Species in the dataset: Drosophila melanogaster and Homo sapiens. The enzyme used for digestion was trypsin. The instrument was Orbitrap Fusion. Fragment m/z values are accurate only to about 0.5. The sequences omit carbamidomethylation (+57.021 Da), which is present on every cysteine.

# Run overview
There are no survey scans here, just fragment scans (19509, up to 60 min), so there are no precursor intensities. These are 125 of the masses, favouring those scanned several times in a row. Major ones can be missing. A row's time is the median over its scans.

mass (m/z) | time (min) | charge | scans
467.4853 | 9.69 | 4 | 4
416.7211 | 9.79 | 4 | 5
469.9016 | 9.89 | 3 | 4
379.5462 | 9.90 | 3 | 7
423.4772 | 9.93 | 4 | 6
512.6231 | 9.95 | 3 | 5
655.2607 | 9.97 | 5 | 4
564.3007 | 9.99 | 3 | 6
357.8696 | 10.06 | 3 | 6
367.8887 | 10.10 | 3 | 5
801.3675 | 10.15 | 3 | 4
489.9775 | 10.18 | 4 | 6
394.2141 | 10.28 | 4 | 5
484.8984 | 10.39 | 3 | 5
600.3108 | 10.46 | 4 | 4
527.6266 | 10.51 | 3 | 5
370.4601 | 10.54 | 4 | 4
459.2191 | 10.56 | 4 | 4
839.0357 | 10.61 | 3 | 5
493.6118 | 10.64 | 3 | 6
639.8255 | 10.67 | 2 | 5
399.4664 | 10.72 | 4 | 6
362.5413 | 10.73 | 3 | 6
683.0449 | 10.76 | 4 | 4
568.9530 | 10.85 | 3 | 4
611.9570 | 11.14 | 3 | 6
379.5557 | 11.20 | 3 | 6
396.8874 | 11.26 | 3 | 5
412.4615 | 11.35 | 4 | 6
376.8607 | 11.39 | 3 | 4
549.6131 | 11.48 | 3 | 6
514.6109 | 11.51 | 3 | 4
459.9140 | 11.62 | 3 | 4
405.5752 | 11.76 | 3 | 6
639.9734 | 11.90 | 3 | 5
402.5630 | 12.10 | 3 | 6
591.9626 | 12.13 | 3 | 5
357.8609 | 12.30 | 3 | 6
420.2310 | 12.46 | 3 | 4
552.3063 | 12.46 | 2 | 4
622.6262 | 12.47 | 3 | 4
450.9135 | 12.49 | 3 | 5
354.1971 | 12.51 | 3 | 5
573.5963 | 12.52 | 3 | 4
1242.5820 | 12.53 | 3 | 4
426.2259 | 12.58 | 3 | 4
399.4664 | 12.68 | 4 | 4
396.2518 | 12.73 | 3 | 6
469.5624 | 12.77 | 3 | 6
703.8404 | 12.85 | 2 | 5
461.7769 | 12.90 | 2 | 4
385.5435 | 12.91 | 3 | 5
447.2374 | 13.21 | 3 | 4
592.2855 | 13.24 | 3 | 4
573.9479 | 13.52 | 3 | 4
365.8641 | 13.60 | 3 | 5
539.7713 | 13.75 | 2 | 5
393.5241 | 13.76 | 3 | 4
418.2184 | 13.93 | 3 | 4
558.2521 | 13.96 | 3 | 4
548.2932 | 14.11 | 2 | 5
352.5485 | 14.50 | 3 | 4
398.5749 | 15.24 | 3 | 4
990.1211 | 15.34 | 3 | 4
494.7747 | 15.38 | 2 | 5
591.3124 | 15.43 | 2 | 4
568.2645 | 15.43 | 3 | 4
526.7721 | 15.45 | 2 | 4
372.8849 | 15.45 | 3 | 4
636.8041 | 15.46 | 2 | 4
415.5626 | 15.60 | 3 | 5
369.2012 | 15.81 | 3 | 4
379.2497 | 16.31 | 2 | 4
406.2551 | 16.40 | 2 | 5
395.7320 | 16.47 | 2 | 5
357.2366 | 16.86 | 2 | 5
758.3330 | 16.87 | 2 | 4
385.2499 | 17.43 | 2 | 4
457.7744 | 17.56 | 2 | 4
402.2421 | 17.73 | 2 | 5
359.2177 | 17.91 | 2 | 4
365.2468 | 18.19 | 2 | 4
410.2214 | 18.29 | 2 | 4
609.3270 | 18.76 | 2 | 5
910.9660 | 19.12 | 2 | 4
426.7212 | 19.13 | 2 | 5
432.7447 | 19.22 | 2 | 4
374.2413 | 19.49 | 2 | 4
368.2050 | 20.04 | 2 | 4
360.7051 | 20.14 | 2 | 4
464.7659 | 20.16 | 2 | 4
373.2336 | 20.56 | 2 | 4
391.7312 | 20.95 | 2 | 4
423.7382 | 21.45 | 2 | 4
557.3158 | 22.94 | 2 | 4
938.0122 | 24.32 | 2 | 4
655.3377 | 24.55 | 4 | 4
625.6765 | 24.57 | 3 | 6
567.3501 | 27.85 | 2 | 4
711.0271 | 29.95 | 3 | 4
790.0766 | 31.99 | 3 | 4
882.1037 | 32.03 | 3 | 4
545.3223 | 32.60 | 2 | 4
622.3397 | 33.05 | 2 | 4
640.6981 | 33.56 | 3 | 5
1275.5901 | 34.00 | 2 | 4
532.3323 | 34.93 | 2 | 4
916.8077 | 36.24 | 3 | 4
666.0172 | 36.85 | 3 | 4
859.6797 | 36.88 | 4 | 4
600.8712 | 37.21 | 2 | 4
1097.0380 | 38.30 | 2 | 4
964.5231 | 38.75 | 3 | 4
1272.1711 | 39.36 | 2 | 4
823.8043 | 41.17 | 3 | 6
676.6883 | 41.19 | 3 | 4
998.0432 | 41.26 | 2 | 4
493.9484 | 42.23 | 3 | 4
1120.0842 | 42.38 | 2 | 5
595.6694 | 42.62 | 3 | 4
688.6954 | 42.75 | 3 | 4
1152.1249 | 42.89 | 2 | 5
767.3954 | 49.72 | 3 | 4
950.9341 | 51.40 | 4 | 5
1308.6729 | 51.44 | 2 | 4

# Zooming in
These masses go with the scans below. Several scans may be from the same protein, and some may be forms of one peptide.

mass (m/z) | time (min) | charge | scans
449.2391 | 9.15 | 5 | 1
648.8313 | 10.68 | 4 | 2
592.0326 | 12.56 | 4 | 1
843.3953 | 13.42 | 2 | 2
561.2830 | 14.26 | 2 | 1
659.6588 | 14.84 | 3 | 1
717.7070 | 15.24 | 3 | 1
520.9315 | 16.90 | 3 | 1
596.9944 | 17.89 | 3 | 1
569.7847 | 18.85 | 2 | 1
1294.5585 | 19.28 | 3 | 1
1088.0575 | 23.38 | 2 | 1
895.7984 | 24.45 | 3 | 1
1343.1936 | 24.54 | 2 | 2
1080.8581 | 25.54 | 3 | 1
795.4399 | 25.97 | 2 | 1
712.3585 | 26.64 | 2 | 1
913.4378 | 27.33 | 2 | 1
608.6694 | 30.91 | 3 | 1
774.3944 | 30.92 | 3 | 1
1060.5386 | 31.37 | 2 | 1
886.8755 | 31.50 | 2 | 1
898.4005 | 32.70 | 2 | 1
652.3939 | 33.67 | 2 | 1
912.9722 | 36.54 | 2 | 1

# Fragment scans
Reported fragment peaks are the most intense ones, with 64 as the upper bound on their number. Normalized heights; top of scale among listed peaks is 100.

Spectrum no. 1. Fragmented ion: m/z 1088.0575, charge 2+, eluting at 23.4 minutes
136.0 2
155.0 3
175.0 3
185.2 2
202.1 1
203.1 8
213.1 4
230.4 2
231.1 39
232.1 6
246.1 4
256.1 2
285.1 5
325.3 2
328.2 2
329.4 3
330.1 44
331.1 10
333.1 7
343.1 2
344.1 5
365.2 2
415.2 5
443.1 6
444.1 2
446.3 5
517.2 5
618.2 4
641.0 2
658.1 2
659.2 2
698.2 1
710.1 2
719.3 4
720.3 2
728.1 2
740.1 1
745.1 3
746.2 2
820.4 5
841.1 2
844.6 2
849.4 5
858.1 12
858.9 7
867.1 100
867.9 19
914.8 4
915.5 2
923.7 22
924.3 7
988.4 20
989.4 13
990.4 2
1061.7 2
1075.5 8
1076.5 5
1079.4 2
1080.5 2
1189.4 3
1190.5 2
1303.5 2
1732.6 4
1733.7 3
Fragment annotation: 175.0 -> y1, 246.1 -> y2, 333.1 -> y3, 446.3 -> y4, 517.2 -> y5, 618.2 -> y6, 719.3 -> y7, 820.4 -> y8, 988.4 -> y10, 1075.5 -> y11, 1189.4 -> y12, 1732.6 -> y18, 867.1 -> y18^2+, 923.7 -> y19^2+, 231.1 -> b2, 330.1 -> b3, 443.1 -> b4, 858.1 -> y18-H2O^2+, 213.1 -> b2-H2O, 203.1 -> a2, 415.2 -> a4, 444.1 -> b4 isotope, 720.3 -> y7 isotope, 989.4 -> y10 isotope, 1076.5 -> y11 isotope, 1190.5 -> y12 isotope, 1733.7 -> y18 isotope
Best match: VMVLPGTSSNNSPATTTALSAR 99%

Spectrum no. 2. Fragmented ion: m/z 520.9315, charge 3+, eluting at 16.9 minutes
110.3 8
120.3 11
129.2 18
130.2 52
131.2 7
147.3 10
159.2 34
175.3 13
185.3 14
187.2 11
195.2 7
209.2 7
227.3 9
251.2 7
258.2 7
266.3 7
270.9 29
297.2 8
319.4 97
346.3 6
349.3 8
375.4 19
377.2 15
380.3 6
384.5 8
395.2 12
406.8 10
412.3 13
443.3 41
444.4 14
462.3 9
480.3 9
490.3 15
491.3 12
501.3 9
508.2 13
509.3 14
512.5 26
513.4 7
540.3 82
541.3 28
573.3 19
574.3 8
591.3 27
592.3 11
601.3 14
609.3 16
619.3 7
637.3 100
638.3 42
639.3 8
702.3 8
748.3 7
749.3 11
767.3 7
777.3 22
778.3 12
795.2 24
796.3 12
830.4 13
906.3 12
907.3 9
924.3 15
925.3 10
Fragment annotation: 147.3 -> y1, 346.3 -> y3, 443.3 -> y4, 540.3 -> y5, 270.9 -> y5^2+, 637.3 -> y6, 319.4 -> y6^2+, 187.2 -> b2, 395.2 -> b4, 508.2 -> b5, 609.3 -> b6, 795.2 -> b7, 924.3 -> b8, 619.3 -> y6-H2O, 748.3 -> y7-H2O, 490.3 -> b5-H2O, 591.3 -> b6-H2O, 777.3 -> b7-H2O, 906.3 -> b8-H2O, 110.3 -> immonium H, 159.2 -> immonium W, 444.4 -> y4 isotope, 541.3 -> y5 isotope, 592.3 -> b6-H2O isotope, 638.3 -> y6 isotope, 778.3 -> b7-H2O isotope, 796.3 -> b7 isotope, 907.3 -> b8-H2O isotope, 925.3 -> b8 isotope
Best match: EGAHLTWEPPPAQK 99%

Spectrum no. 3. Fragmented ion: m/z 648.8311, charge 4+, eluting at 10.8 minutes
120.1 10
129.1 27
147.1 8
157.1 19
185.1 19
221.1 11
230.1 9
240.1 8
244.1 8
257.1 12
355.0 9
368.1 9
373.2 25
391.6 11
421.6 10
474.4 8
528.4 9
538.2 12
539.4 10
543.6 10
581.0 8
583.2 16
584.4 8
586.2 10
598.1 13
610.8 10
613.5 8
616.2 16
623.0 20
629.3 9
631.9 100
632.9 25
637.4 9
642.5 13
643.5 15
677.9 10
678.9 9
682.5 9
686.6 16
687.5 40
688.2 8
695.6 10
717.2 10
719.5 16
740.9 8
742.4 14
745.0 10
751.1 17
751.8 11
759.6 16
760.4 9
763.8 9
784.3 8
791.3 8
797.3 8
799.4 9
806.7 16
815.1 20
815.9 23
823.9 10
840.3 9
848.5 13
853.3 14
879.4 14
Fragment annotation: 147.1 -> y1, 373.2 -> y3, 629.3 -> y5, 853.3 -> y7, 631.9 -> y11^2+, 823.9 -> y14^2+, 185.1 -> b2, 616.2 -> b7, 717.2 -> b8, 129.1 -> y1-H2O, 157.1 -> a2
Best match: LAGSGTETTQQQQPAQLHSQKPEK 99%

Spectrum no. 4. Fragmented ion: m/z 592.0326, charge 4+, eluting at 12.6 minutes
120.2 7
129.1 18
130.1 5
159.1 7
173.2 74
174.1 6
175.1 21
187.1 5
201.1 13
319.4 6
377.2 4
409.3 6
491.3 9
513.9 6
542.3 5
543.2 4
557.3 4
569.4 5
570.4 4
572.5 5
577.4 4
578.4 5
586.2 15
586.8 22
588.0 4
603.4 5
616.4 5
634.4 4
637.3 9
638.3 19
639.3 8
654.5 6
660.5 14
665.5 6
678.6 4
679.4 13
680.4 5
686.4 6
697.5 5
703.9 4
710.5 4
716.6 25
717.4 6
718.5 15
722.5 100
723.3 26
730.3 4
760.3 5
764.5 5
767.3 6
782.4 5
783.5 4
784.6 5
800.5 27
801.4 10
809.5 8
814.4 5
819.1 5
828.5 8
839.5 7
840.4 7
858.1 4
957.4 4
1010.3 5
Fragment annotation: 175.1 -> y1, 377.2 -> y3, 491.3 -> y4, 638.3 -> y5, 767.3 -> y6, 1010.3 -> y8, 634.4 -> y10^2+, 718.5 -> y12^2+, 782.4 -> y13^2+, 660.5 -> y17^3+, 722.5 -> y19^3+, 201.1 -> b2, 173.2 -> a2, 716.6 -> y19-H2O^3+ or y19-NH3^3+, 120.2 -> immonium F, 639.3 -> y5 isotope
Best match: SLGEGDKDKPAKENEEFNAMR 99%

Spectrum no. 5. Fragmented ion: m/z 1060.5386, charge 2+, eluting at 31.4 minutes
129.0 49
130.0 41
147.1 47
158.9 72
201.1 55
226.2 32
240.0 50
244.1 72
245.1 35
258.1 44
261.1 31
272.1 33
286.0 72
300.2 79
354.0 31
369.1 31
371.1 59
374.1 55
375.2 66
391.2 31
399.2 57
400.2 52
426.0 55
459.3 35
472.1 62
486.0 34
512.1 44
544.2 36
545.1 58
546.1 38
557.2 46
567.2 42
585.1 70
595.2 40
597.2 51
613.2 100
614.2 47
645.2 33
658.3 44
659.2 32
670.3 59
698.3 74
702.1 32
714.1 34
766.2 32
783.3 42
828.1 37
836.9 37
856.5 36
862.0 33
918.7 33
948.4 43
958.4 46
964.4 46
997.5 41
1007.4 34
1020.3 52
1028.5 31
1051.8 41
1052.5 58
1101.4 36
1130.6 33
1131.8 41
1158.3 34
Fragment annotation: 147.1 -> y1, 244.1 -> y2, 459.3 -> y4, 645.2 -> y5, 964.4 -> y8, 286.0 -> b3, 399.2 -> b4, 585.1 -> b5, 698.3 -> b6, 129.0 -> y1-H2O, 567.2 -> b5-H2O, 258.1 -> a3, 1051.8 -> precursor-H2O^2+, 158.9 -> immonium W
Best match: LGDLWLLETDSMTWSKPK 99%

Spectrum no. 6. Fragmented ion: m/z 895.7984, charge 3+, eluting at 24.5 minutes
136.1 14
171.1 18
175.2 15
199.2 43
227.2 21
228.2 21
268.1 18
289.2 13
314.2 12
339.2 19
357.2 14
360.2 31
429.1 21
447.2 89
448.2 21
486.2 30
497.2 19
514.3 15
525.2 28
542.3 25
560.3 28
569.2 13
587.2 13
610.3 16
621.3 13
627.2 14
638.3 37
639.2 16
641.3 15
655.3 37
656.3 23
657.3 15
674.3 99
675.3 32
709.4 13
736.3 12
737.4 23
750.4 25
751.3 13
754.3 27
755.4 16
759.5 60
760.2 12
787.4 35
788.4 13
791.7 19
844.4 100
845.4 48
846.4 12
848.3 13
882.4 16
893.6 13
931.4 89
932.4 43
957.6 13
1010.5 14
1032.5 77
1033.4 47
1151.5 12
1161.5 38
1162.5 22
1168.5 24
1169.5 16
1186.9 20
Fragment annotation: 175.2 -> y1, 289.2 -> y2, 360.2 -> y3, 447.2 -> y4, 560.3 -> y5, 674.3 -> y6, 787.4 -> y7, 844.4 -> y8, 931.4 -> y9, 1032.5 -> y10, 1161.5 -> y11, 759.5 -> y15^2+, 227.2 -> b2, 314.2 -> b3, 542.3 -> b5, 655.3 -> b6, 754.3 -> b7, 882.4 -> b8, 1010.5 -> b9, 1168.5 -> b11, 429.1 -> y4-H2O, 750.4 -> y15-H2O^2+, 525.2 -> b5-NH3, 638.3 -> b6-NH3, 736.3 -> b7-H2O, 737.4 -> b7-NH3, 1151.5 -> b11-NH3, 199.2 -> a2, 514.3 -> a5, 448.2 -> y4 isotope, 639.2 -> b6-NH3 isotope, 675.3 -> y6 isotope, 755.4 -> b7 isotope, 788.4 -> y7 isotope, 845.4 -> y8 isotope, 932.4 -> y9 isotope, 1033.4 -> y10 isotope, 1162.5 -> y11 isotope, 1169.5 -> b11 isotope
Best match: LLSNNIVQQGTPTSAETSGINISANR 99%

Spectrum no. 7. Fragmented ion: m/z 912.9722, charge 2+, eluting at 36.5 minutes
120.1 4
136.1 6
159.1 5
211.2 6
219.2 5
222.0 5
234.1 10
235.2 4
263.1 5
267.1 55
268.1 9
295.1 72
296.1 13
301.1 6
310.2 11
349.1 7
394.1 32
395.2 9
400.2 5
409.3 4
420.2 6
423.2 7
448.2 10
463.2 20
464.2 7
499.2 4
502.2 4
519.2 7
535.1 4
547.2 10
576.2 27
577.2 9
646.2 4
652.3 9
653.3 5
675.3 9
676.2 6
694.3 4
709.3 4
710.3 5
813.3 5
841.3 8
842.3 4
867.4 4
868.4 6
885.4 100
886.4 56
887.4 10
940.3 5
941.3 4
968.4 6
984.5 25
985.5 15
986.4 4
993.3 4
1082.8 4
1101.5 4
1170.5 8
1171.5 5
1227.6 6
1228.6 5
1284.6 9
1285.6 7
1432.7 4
Fragment annotation: 234.1 -> y2, 349.1 -> y3, 463.2 -> y4, 576.2 -> y5, 675.3 -> y6, 885.4 -> y8, 984.5 -> y9, 1170.5 -> y10, 1227.6 -> y11, 1284.6 -> y12, 295.1 -> b2, 394.1 -> b3, 841.3 -> b7, 940.3 -> b8, 867.4 -> y8-H2O, 868.4 -> y8-NH3, 267.1 -> a2, 813.3 -> a7, 120.1 -> immonium F, 136.1 -> immonium Y, 159.1 -> immonium W, 395.2 -> b3 isotope, 464.2 -> y4 isotope, 577.2 -> y5 isotope, 842.3 -> b7 isotope, 886.4 -> y8 isotope, 985.5 -> y9 isotope, 1171.5 -> y10 isotope, 1228.6 -> y11 isotope, 1285.6 -> y12 isotope
Best match: MYVFGGWVPLVINDSK 99%

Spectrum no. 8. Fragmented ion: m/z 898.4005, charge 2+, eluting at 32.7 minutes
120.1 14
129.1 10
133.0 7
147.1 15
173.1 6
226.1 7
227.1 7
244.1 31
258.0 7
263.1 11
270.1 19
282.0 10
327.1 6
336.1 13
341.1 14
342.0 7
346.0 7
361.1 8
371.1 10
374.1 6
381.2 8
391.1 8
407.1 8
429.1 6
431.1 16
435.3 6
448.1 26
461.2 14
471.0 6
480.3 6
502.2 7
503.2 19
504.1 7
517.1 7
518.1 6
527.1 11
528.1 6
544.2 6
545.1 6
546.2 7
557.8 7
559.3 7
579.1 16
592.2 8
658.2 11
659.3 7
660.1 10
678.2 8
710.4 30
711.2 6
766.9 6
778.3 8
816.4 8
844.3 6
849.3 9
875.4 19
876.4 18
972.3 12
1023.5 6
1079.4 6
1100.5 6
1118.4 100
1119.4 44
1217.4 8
Fragment annotation: 147.1 -> y1, 461.2 -> y3, 592.2 -> y4, 778.3 -> y5, 849.3 -> y6, 1118.4 -> y9, 1217.4 -> y10, 244.1 -> b2, 391.1 -> b3, 448.1 -> b4, 579.1 -> b5, 678.2 -> b6, 129.1 -> y1-H2O, 258.0 -> y2-NH3, 502.2 -> y8-H2O^2+, 1100.5 -> y9-H2O, 226.1 -> b2-H2O, 374.1 -> b3-NH3, 431.1 -> b4-NH3, 660.1 -> b6-H2O, 120.1 -> immonium F, 1119.4 -> y9 isotope
Best match: DQFGMVPGDAWMWQK 99%

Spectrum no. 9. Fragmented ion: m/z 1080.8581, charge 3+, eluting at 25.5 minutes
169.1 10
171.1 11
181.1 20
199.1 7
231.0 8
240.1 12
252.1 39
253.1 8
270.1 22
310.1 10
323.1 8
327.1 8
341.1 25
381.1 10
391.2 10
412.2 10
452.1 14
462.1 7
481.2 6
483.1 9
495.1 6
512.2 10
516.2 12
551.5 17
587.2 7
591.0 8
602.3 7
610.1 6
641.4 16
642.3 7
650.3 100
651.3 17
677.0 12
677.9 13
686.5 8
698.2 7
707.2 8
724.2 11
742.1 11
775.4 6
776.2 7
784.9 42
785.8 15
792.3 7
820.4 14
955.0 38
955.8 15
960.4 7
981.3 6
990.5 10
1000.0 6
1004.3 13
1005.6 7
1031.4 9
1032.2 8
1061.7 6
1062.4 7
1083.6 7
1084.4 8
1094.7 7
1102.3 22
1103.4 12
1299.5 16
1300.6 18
Fragment annotation: 391.2 -> y3, 1004.3 -> y8, 1299.5 -> y11, 650.3 -> y11^2+, 784.9 -> y14^2+, 820.4 -> y15^2+, 955.0 -> y18^2+, 990.5 -> y19^2+, 1061.7 -> y21^2+, 231.0 -> b2, 742.1 -> b8, 310.1 -> b3-H2O, 381.1 -> b4-H2O, 724.2 -> b8-H2O, 1102.3 -> b11-NH3, 792.3 -> b17-H2O^2+, 452.1 -> b5-H2O or y7^2+, 1103.4 -> b11-NH3 isotope
Best match: ETPAASNAETFAAAPTAAPTAPPTTNHFNPFK 90%

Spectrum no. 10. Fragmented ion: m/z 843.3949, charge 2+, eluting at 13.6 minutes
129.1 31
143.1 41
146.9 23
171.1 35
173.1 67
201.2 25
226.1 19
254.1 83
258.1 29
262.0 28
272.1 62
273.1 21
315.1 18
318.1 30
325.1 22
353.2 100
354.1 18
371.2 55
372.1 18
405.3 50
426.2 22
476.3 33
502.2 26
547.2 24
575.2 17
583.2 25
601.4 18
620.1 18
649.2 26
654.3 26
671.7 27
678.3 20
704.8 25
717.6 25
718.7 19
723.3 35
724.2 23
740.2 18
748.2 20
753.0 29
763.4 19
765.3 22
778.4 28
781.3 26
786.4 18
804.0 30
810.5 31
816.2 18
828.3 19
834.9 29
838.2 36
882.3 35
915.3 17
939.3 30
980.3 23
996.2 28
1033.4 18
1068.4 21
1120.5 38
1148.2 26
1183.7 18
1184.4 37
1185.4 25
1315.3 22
Fragment annotation: 146.9 -> y1, 318.1 -> y3, 405.3 -> y4, 476.3 -> y5, 547.2 -> y6, 781.3 -> y8, 882.3 -> y9, 996.2 -> y10, 1184.4 -> y12, 1315.3 -> y13, 171.1 -> b2, 272.1 -> b3, 371.2 -> b4, 502.2 -> b5, 129.1 -> y1-H2O, 254.1 -> b3-H2O, 353.2 -> b4-H2O, 786.4 -> b8-H2O, 143.1 -> a2, 354.1 -> b4-H2O isotope, 372.1 -> b4 isotope, 1185.4 -> y12 isotope
Best match: AVTVMSTNTSM(ox)AASGNK 99%

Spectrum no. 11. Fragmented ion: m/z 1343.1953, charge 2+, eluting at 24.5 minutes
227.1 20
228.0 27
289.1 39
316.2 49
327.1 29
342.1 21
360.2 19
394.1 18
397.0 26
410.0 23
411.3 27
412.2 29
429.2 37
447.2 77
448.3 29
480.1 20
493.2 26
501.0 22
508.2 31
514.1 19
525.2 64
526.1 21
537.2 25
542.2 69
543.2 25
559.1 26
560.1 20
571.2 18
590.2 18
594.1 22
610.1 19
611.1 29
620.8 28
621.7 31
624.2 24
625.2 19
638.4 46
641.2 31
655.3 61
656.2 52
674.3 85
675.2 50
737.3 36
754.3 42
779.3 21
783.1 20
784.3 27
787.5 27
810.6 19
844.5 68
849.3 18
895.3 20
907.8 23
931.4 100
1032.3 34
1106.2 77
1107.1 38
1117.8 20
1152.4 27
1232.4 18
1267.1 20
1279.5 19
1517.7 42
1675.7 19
The same neutral mass as scan 6, in a different charge state and at about the same time. The peaks in common include that scan's y2, y3, y4, y6, y7, y8, y9 and y10.
Fragment annotation: 289.1 -> y2, 360.2 -> y3, 447.2 -> y4, 674.3 -> y6, 787.5 -> y7, 844.5 -> y8, 931.4 -> y9, 1032.3 -> y10, 1232.4 -> y12, 1517.7 -> y15, 1675.7 -> y17, 227.1 -> b2, 542.2 -> b5, 655.3 -> b6, 754.3 -> b7, 342.1 -> y3-H2O, 410.0 -> b4-H2O, 411.3 -> b4-NH3, 525.2 -> b5-NH3, 737.3 -> b7-NH3, 448.3 -> y4 isotope, 526.1 -> b5-NH3 isotope
Best match: LLSNNIVQQGTPTSAETSGINISANR 99%

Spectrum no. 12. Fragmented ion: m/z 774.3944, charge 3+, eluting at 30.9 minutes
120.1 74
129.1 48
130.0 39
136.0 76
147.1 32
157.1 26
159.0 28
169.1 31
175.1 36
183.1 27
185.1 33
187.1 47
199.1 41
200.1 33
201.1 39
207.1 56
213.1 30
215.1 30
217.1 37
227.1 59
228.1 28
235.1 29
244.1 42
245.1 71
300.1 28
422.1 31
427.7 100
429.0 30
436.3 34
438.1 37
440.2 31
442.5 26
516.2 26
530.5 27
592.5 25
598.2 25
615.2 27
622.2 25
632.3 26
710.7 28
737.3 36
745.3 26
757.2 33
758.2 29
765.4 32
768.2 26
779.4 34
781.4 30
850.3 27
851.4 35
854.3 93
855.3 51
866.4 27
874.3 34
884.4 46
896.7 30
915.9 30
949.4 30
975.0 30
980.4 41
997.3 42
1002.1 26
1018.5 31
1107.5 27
Fragment annotation: 147.1 -> y1, 622.2 -> y5, 737.3 -> y6, 884.4 -> y7, 997.3 -> y8, 245.1 -> b2, 866.4 -> b8, 850.3 -> b16^2+, 980.4 -> b18^2+, 129.1 -> y1-H2O, 217.1 -> a2, 516.2 -> a5, 120.1 -> immonium F
Best match: DEVEAPKPAANTTLFDFLTNK 90%

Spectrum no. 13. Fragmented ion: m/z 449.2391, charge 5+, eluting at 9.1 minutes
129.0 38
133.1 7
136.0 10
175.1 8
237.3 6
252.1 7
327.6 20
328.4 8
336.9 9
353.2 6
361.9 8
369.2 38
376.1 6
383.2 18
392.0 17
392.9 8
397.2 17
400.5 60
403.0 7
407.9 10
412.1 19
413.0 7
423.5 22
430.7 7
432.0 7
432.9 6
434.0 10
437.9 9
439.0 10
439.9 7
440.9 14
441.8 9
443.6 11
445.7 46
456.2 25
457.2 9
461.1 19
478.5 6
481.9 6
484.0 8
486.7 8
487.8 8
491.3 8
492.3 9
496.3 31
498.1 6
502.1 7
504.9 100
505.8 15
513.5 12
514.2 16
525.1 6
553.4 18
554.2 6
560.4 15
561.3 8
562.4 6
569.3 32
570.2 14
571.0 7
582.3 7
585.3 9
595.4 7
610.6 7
Fragment annotation: 175.1 -> y1, 369.2 -> y3, 504.9 -> y8^2+, 553.4 -> y9^2+, 595.4 -> b5, 440.9 -> b7^2+, 569.3 -> b9^2+, 383.2 -> b3-H2O, 445.7 -> precursor-H2O^5+
Best match: EDRPPREEKPPKEERPPR 99%

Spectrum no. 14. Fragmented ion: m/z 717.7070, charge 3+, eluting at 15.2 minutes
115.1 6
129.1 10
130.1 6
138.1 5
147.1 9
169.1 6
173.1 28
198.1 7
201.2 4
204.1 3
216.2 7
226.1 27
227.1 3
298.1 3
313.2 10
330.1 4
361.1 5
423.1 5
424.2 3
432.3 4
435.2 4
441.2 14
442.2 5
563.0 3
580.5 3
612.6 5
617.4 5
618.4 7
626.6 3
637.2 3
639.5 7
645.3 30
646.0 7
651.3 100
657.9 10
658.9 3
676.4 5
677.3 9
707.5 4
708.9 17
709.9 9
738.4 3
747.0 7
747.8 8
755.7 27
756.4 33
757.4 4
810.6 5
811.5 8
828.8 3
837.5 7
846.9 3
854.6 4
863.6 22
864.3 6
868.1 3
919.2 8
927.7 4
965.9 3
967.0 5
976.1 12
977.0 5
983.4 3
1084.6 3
Fragment annotation: 147.1 -> y1, 432.3 -> y4, 618.4 -> y6, 983.4 -> y9, 1084.6 -> y10, 657.9 -> y12^2+, 707.5 -> y13^2+, 756.4 -> y14^2+, 863.6 -> y16^2+, 927.7 -> y17^2+, 976.1 -> y18^2+, 651.3 -> y18^3+, 201.2 -> b2, 298.1 -> b3, 837.5 -> b8, 129.1 -> y1-H2O, 645.3 -> y18-H2O^3+, 173.1 -> a2
Best match: SIPQSQPVTETNNHSVATIK 99%

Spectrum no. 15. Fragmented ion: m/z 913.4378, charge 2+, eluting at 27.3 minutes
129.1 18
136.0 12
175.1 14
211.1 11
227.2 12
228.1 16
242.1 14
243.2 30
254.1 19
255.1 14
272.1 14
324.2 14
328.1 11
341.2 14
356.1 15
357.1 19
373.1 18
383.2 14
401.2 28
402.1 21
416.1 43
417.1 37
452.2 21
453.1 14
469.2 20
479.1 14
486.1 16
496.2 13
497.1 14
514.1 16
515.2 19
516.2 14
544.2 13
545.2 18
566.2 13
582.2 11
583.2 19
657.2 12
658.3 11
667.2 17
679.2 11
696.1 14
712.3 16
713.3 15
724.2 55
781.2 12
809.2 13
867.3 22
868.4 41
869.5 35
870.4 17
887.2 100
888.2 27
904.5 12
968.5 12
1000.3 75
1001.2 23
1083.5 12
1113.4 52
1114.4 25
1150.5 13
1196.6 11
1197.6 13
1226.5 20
Fragment annotation: 175.1 -> y1, 479.1 -> y4, 667.2 -> y6, 724.2 -> y7, 887.2 -> y8, 1000.3 -> y9, 1113.4 -> y10, 1226.5 -> y11, 373.1 -> b4, 486.1 -> b5, 713.3 -> b7, 356.1 -> b4-NH3, 469.2 -> b5-NH3, 582.2 -> b6-H2O, 583.2 -> b6-NH3, 696.1 -> b7-NH3, 809.2 -> b8-NH3, 904.5 -> precursor-H2O^2+, 136.0 -> immonium Y, 888.2 -> y8 isotope, 1001.2 -> y9 isotope, 1114.4 -> y10 isotope
Best match: SNGNLNLLIYGGMSGCR 99%

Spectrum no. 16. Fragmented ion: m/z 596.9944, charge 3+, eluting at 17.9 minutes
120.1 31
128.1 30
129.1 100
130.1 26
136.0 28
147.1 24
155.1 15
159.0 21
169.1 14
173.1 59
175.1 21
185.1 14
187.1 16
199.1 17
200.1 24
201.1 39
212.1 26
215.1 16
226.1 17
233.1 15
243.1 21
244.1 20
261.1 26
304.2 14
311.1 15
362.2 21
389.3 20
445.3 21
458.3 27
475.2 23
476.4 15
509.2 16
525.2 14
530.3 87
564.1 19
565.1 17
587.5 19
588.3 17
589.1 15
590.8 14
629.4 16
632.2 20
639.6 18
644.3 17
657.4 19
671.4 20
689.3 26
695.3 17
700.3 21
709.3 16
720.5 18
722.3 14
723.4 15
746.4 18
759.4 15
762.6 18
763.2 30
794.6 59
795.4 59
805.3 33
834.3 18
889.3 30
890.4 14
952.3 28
Fragment annotation: 147.1 -> y1, 261.1 -> y2, 362.2 -> y3, 475.2 -> y4, 889.3 -> y8, 445.3 -> y8^2+, 509.2 -> y9^2+, 689.3 -> y13^2+, 746.4 -> y14^2+, 794.6 -> y15^2+, 530.3 -> y15^3+, 201.1 -> b2, 129.1 -> y1-H2O, 243.1 -> y2-H2O, 458.3 -> y4-NH3, 173.1 -> a2, 120.1 -> immonium F, 890.4 -> y8 isotope
Best match: VTPNVM(ox)GGKPAFVITNK 99%

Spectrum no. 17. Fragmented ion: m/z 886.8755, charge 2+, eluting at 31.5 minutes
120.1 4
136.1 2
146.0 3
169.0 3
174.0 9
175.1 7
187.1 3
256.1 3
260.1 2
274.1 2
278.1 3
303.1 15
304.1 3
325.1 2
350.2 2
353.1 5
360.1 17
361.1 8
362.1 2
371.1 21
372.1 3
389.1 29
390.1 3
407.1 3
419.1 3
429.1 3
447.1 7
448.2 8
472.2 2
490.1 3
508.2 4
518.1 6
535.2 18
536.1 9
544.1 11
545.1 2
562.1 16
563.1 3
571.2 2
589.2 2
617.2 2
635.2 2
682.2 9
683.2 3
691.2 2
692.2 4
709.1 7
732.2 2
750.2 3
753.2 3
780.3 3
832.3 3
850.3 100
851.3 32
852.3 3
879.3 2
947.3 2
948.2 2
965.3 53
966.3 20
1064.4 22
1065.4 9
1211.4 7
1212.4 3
Fragment annotation: 304.1 -> y2, 361.1 -> y3, 448.2 -> y4, 535.2 -> y5, 682.2 -> y6, 753.2 -> y7, 850.3 -> y8, 965.3 -> y9, 1064.4 -> y10, 1211.4 -> y11, 174.0 -> b1, 303.1 -> b2, 360.1 -> b3, 447.1 -> b4, 562.1 -> b5, 709.1 -> b6, 518.1 -> y5-NH3, 832.3 -> y8-H2O, 947.3 -> y9-H2O, 429.1 -> b4-H2O, 544.1 -> b5-H2O, 691.2 -> b6-H2O, 146.0 -> a1, 419.1 -> a4, 780.3 -> a7, 120.1 -> immonium F, 362.1 -> y3 isotope, 563.1 -> b5 isotope, 683.2 -> y6 isotope, 851.3 -> y8 isotope, 966.3 -> y9 isotope, 1065.4 -> y10 isotope, 1212.4 -> y11 isotope
Best match: (ac)-MEGSDFVDPAFSSGER 99%

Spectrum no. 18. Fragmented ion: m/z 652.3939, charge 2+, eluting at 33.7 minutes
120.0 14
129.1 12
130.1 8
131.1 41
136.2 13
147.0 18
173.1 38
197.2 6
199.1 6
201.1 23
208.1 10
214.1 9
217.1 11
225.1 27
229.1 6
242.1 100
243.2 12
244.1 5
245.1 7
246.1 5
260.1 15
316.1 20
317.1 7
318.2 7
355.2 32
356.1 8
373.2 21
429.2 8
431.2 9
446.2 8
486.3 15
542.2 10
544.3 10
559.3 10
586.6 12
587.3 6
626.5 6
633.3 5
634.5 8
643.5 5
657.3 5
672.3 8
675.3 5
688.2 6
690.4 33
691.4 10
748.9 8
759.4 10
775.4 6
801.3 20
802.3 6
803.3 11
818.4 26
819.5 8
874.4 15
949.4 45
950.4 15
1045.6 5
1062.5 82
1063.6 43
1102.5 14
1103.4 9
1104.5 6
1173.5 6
Fragment annotation: 147.0 -> y1, 260.1 -> y2, 373.2 -> y3, 633.3 -> y5, 690.4 -> y6, 818.4 -> y7, 949.4 -> y8, 1062.5 -> y9, 242.1 -> b2, 355.2 -> b3, 129.1 -> y1-H2O, 672.3 -> y6-H2O, 1045.6 -> y9-NH3, 225.1 -> b2-NH3, 801.3 -> b7-NH3, 214.1 -> a2, 486.3 -> y4 or b4, 643.5 -> precursor-H2O^2+, 120.0 -> immonium F, 691.4 -> y6 isotope, 802.3 -> b7-NH3 isotope, 819.5 -> y7 isotope, 950.4 -> y8 isotope, 1063.6 -> y9 isotope
Best match: LQLMQGFLLLK 99%

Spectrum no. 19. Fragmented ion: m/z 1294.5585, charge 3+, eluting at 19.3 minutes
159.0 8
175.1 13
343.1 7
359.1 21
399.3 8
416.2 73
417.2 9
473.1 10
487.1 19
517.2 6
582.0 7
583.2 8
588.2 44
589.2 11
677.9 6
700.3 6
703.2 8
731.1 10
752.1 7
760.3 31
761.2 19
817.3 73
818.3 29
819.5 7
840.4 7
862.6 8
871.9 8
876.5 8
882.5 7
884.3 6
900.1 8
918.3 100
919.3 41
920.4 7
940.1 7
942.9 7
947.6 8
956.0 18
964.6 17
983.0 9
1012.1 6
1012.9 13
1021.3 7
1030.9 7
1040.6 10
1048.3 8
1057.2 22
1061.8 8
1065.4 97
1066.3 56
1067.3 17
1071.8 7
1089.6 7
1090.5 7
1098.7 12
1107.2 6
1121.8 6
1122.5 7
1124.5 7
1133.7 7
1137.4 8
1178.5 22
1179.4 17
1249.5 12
Fragment annotation: 175.1 -> y1, 359.1 -> y3, 416.2 -> y4, 487.1 -> y5, 588.2 -> y6, 703.2 -> y7, 760.3 -> y8, 817.3 -> y9, 918.3 -> y10, 1065.4 -> y11, 1178.5 -> y12, 1249.5 -> y13, 731.1 -> b7, 964.6 -> b18^2+, 1021.3 -> b19^2+, 1057.2 -> b20^2+, 876.5 -> y19-H2O^2+, 589.2 -> y6 isotope, 761.2 -> y8 isotope, 818.3 -> y9 isotope, 919.3 -> y10 isotope, 1066.3 -> y11 isotope, 1179.4 -> y12 isotope
Best match: LSESEGQHGSEENENNGENATSSSASALFTGGDTAGPSR 99%

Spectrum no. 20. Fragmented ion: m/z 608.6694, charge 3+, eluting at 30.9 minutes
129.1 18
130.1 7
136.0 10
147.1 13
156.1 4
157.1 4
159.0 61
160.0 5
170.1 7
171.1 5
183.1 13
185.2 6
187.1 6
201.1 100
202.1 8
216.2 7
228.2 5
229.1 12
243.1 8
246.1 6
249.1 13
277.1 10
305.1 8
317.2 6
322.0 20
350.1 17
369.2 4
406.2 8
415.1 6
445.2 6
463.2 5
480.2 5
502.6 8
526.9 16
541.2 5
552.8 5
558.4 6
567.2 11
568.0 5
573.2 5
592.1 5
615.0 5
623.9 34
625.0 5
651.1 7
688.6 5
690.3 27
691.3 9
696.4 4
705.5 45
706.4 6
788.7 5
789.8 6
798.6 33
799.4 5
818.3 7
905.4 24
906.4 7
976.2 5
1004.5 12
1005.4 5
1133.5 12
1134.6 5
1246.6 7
Fragment annotation: 147.1 -> y1, 246.1 -> y2, 317.2 -> y3, 480.2 -> y4, 690.3 -> y6, 818.3 -> y7, 905.4 -> y8, 1004.5 -> y9, 1133.5 -> y10, 567.2 -> y10^2+, 1246.6 -> y11, 623.9 -> y11^2+, 705.5 -> y12^2+, 798.6 -> y13^2+, 415.1 -> b3, 228.2 -> y2-H2O, 463.2 -> y4-NH3, 696.4 -> y12-H2O^2+, 201.1 -> a2, 229.1 -> b2 or y2-NH3, 136.0 -> immonium Y, 159.0 -> immonium W, 906.4 -> y8 isotope, 1005.4 -> y9 isotope
Best match: DLWYLEVSKPLYAVK 99%

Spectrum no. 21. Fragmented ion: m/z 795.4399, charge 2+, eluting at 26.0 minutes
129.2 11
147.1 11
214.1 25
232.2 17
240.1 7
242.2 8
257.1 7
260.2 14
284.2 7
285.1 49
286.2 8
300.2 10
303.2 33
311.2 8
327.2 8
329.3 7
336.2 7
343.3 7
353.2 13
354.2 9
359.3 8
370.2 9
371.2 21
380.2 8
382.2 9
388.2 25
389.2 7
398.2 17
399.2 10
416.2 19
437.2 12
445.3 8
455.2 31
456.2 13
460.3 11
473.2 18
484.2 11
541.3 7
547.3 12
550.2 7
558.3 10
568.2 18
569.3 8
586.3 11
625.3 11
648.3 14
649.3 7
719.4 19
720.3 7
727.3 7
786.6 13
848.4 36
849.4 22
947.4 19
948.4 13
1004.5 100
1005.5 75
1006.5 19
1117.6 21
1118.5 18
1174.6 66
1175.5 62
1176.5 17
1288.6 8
Fragment annotation: 147.1 -> y1, 260.2 -> y2, 359.3 -> y3, 460.3 -> y4, 547.3 -> y5, 648.3 -> y6, 719.4 -> y7, 848.4 -> y8, 947.4 -> y9, 1004.5 -> y10, 1117.6 -> y11, 1174.6 -> y12, 232.2 -> b3, 303.2 -> b4, 416.2 -> b5, 473.2 -> b6, 586.3 -> b7, 242.2 -> y2-H2O, 550.2 -> y11-H2O^2+, 214.1 -> b3-H2O, 285.1 -> b4-H2O, 398.2 -> b5-H2O, 455.2 -> b6-H2O, 568.2 -> b7-H2O, 625.3 -> b8-H2O, 388.2 -> a5, 445.3 -> a6, 558.3 -> a7, 786.6 -> precursor-H2O^2+, 456.2 -> b6-H2O isotope, 569.3 -> b7-H2O isotope, 649.3 -> y6 isotope, 720.3 -> y7 isotope, 849.4 -> y8 isotope, 948.4 -> y9 isotope, 1005.5 -> y10 isotope, 1118.5 -> y11 isotope
Best match: SGSALGLGVEATSTVLK 99%

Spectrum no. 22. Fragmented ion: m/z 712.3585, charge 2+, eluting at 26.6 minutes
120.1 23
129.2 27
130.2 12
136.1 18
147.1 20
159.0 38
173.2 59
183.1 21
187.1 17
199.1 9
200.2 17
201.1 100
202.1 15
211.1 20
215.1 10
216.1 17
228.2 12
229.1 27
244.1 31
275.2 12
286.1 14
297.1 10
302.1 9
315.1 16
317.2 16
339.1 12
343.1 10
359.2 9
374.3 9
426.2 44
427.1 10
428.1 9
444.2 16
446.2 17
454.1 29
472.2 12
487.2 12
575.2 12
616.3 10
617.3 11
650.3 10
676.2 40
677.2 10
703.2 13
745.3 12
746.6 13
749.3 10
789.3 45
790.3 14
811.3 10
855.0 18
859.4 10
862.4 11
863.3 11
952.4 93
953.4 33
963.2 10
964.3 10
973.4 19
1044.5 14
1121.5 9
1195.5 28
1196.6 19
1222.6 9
Fragment annotation: 147.1 -> y1, 317.2 -> y3, 446.2 -> y4, 575.2 -> y5, 676.2 -> y6, 789.3 -> y7, 952.4 -> y8, 1195.5 -> y10, 229.1 -> b2, 286.1 -> b3, 472.2 -> b4, 1121.5 -> y9-NH3, 211.1 -> b2-H2O, 454.1 -> b4-H2O, 617.3 -> b5-H2O, 201.1 -> a2, 444.2 -> a4, 703.2 -> precursor-H2O^2+, 136.1 -> immonium Y, 159.0 -> immonium W, 677.2 -> y6 isotope, 790.3 -> y7 isotope, 953.4 -> y8 isotope, 1196.6 -> y10 isotope
Best match: EVGWYLTEEGLK 99%

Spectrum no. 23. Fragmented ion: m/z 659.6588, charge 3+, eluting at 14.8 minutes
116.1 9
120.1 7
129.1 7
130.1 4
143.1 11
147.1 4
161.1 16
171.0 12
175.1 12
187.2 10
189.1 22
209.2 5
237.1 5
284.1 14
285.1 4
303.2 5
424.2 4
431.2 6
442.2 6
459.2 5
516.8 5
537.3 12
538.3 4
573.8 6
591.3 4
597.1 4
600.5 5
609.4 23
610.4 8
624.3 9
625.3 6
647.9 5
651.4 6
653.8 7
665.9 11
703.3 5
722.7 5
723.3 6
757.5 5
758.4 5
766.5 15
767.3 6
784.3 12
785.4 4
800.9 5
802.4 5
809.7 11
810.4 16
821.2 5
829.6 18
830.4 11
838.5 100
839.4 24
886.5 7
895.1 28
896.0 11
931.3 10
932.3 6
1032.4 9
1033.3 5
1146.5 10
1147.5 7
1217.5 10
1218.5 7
Fragment annotation: 175.1 -> y1, 303.2 -> y2, 537.3 -> y4, 624.3 -> y5, 784.3 -> y6, 931.3 -> y7, 1032.4 -> y8, 516.8 -> y8^2+, 1146.5 -> y9, 573.8 -> y9^2+, 1217.5 -> y10, 609.4 -> y10^2+, 665.9 -> y11^2+, 722.7 -> y12^2+, 766.5 -> y13^2+, 809.7 -> y14^2+, 838.5 -> y15^2+, 895.1 -> y16^2+, 189.1 -> b2, 767.3 -> y6-NH3, 800.9 -> y14-H2O^2+, 171.0 -> b2-H2O, 284.1 -> b3-H2O, 161.1 -> a2, 120.1 -> immonium F, 538.3 -> y4 isotope, 785.4 -> y6 isotope, 932.3 -> y7 isotope, 1033.3 -> y8 isotope, 1147.5 -> y9 isotope, 1218.5 -> y10 isotope
Best match: STIGSSNIANTFCSPHKR 99%

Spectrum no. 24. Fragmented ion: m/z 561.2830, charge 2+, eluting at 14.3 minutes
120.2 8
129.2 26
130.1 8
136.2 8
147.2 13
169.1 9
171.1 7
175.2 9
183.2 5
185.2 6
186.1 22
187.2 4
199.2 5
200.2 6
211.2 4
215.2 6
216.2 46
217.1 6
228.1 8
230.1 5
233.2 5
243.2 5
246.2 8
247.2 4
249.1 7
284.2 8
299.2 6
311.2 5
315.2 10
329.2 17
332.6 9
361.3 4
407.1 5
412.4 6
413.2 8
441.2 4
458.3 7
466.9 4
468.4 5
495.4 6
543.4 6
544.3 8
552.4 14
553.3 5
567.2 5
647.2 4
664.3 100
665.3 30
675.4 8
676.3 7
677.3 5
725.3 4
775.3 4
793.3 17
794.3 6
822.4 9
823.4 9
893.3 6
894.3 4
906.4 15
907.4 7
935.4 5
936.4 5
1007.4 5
Fragment annotation: 175.2 -> y1, 567.2 -> y5, 284.2 -> y5^2+, 664.3 -> y6, 332.6 -> y6^2+, 793.3 -> y7, 906.4 -> y8, 216.2 -> b2, 329.2 -> b3, 458.3 -> b4, 775.3 -> y7-H2O, 199.2 -> b2-NH3, 311.2 -> b3-H2O, 441.2 -> b4-NH3, 552.4 -> precursor-H2O^2+, 136.2 -> immonium Y, 665.3 -> y6 isotope, 794.3 -> y7 isotope, 907.4 -> y8 isotope
Best match: TNLEPGTAYR 99%

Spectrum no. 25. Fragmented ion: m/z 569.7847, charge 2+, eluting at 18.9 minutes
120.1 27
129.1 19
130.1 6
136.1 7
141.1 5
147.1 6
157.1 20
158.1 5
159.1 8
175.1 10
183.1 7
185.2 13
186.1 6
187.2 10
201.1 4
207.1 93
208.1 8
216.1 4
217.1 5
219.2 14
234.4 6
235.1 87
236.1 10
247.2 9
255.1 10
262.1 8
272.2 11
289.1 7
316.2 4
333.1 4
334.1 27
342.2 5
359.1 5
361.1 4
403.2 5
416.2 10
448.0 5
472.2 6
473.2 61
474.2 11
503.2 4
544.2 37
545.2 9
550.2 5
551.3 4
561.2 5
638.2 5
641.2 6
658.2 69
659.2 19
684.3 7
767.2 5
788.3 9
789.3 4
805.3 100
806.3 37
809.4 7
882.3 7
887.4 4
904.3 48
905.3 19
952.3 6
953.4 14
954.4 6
Fragment annotation: 175.1 -> y1, 272.2 -> y2, 359.1 -> y3, 416.2 -> y4, 473.2 -> y5, 544.2 -> y6, 658.2 -> y7, 805.3 -> y8, 403.2 -> y8^2+, 904.3 -> y9, 235.1 -> b2, 334.1 -> b3, 157.1 -> y1-H2O, 255.1 -> y2-NH3, 342.2 -> y3-NH3, 641.2 -> y7-NH3, 788.3 -> y8-NH3, 887.4 -> y9-NH3, 217.1 -> b2-H2O, 316.2 -> b3-H2O, 207.1 -> a2, 638.2 -> a6, 120.1 -> immonium F, 474.2 -> y5 isotope, 545.2 -> y6 isotope, 659.2 -> y7 isotope, 789.3 -> y8-NH3 isotope, 806.3 -> y8 isotope, 905.3 -> y9 isotope
Best match: SFVFNAGGSPR 99%

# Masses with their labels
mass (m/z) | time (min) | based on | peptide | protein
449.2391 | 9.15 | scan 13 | EDRPPREEKPPKEERPPR | Tdrd3
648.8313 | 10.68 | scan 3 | LAGSGTETTQQQQPAQLHSQKPEK | Tdrd3
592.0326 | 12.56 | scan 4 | SLGEGDKDKPAKENEEFNAMR | Tdrd3
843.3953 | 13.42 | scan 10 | AVTVMSTNTSM(ox)AASGNK | Hcf
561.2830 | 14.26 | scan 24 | TNLEPGTAYR | Hcf
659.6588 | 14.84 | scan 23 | STIGSSNIANTFCSPHKR | Hcf
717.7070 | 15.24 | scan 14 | SIPQSQPVTETNNHSVATIK | Hcf
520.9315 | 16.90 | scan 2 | EGAHLTWEPPPAQK | Hcf
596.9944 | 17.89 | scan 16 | VTPNVM(ox)GGKPAFVITNK | Hcf
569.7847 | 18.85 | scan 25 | SFVFNAGGSPR | Hcf
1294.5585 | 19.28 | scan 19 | LSESEGQHGSEENENNGENATSSSASALFTGGDTAGPSR | Hcf
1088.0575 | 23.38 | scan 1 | VMVLPGTSSNNSPATTTALSAR | Hcf
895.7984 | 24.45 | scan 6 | LLSNNIVQQGTPTSAETSGINISANR | Hcf
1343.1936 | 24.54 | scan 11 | LLSNNIVQQGTPTSAETSGINISANR | Hcf
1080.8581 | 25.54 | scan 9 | ETPAASNAETFAAAPTAAPTAPPTTNHFNPFK | Tdrd3
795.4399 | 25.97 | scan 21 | SGSALGLGVEATSTVLK | Hcf
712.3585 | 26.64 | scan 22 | EVGWYLTEEGLK | Tdrd3
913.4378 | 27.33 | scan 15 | SNGNLNLLIYGGMSGCR | Hcf
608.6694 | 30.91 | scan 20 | DLWYLEVSKPLYAVK | Hcf
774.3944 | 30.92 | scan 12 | DEVEAPKPAANTTLFDFLTNK | Tdrd3
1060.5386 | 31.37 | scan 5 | LGDLWLLETDSMTWSKPK | Hcf
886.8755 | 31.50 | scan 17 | (ac)-MEGSDFVDPAFSSGER | Hcf
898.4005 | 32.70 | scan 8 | DQFGMVPGDAWMWQK | Tdrd3
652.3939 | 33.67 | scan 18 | LQLMQGFLLLK | Tdrd3
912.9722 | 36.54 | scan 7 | MYVFGGWVPLVINDSK | Hcf

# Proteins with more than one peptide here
- Scans 1, 2, 5, 6, 7, 10, 11, 14, 15, 16, 17, 19, 20, 21, 23, 24 and 25: 16 peptides of Host cell factor (Hcf, Q9V4C8, Drosophila melanogaster). These scans cover residues 1-16, 254-288, 309-324, 396-410, 451-493, 794-810, 918-956, 958-968, 981-1000, 1021-1059, 1307-1316, 1358-1371 and 1476-1493 of its 1500 residues.
- Scans 3, 4, 8, 9, 12, 13, 18 and 22: 8 peptides of Survival of motor neuron-related-splicing factor 30 (Tdrd3, Q9VUH8, Drosophila melanogaster). These scans cover residues 9-20, 129-139, 201-221, 316-336, 341-372, 444-461, 600-623 and 720-734 of its 836 residues.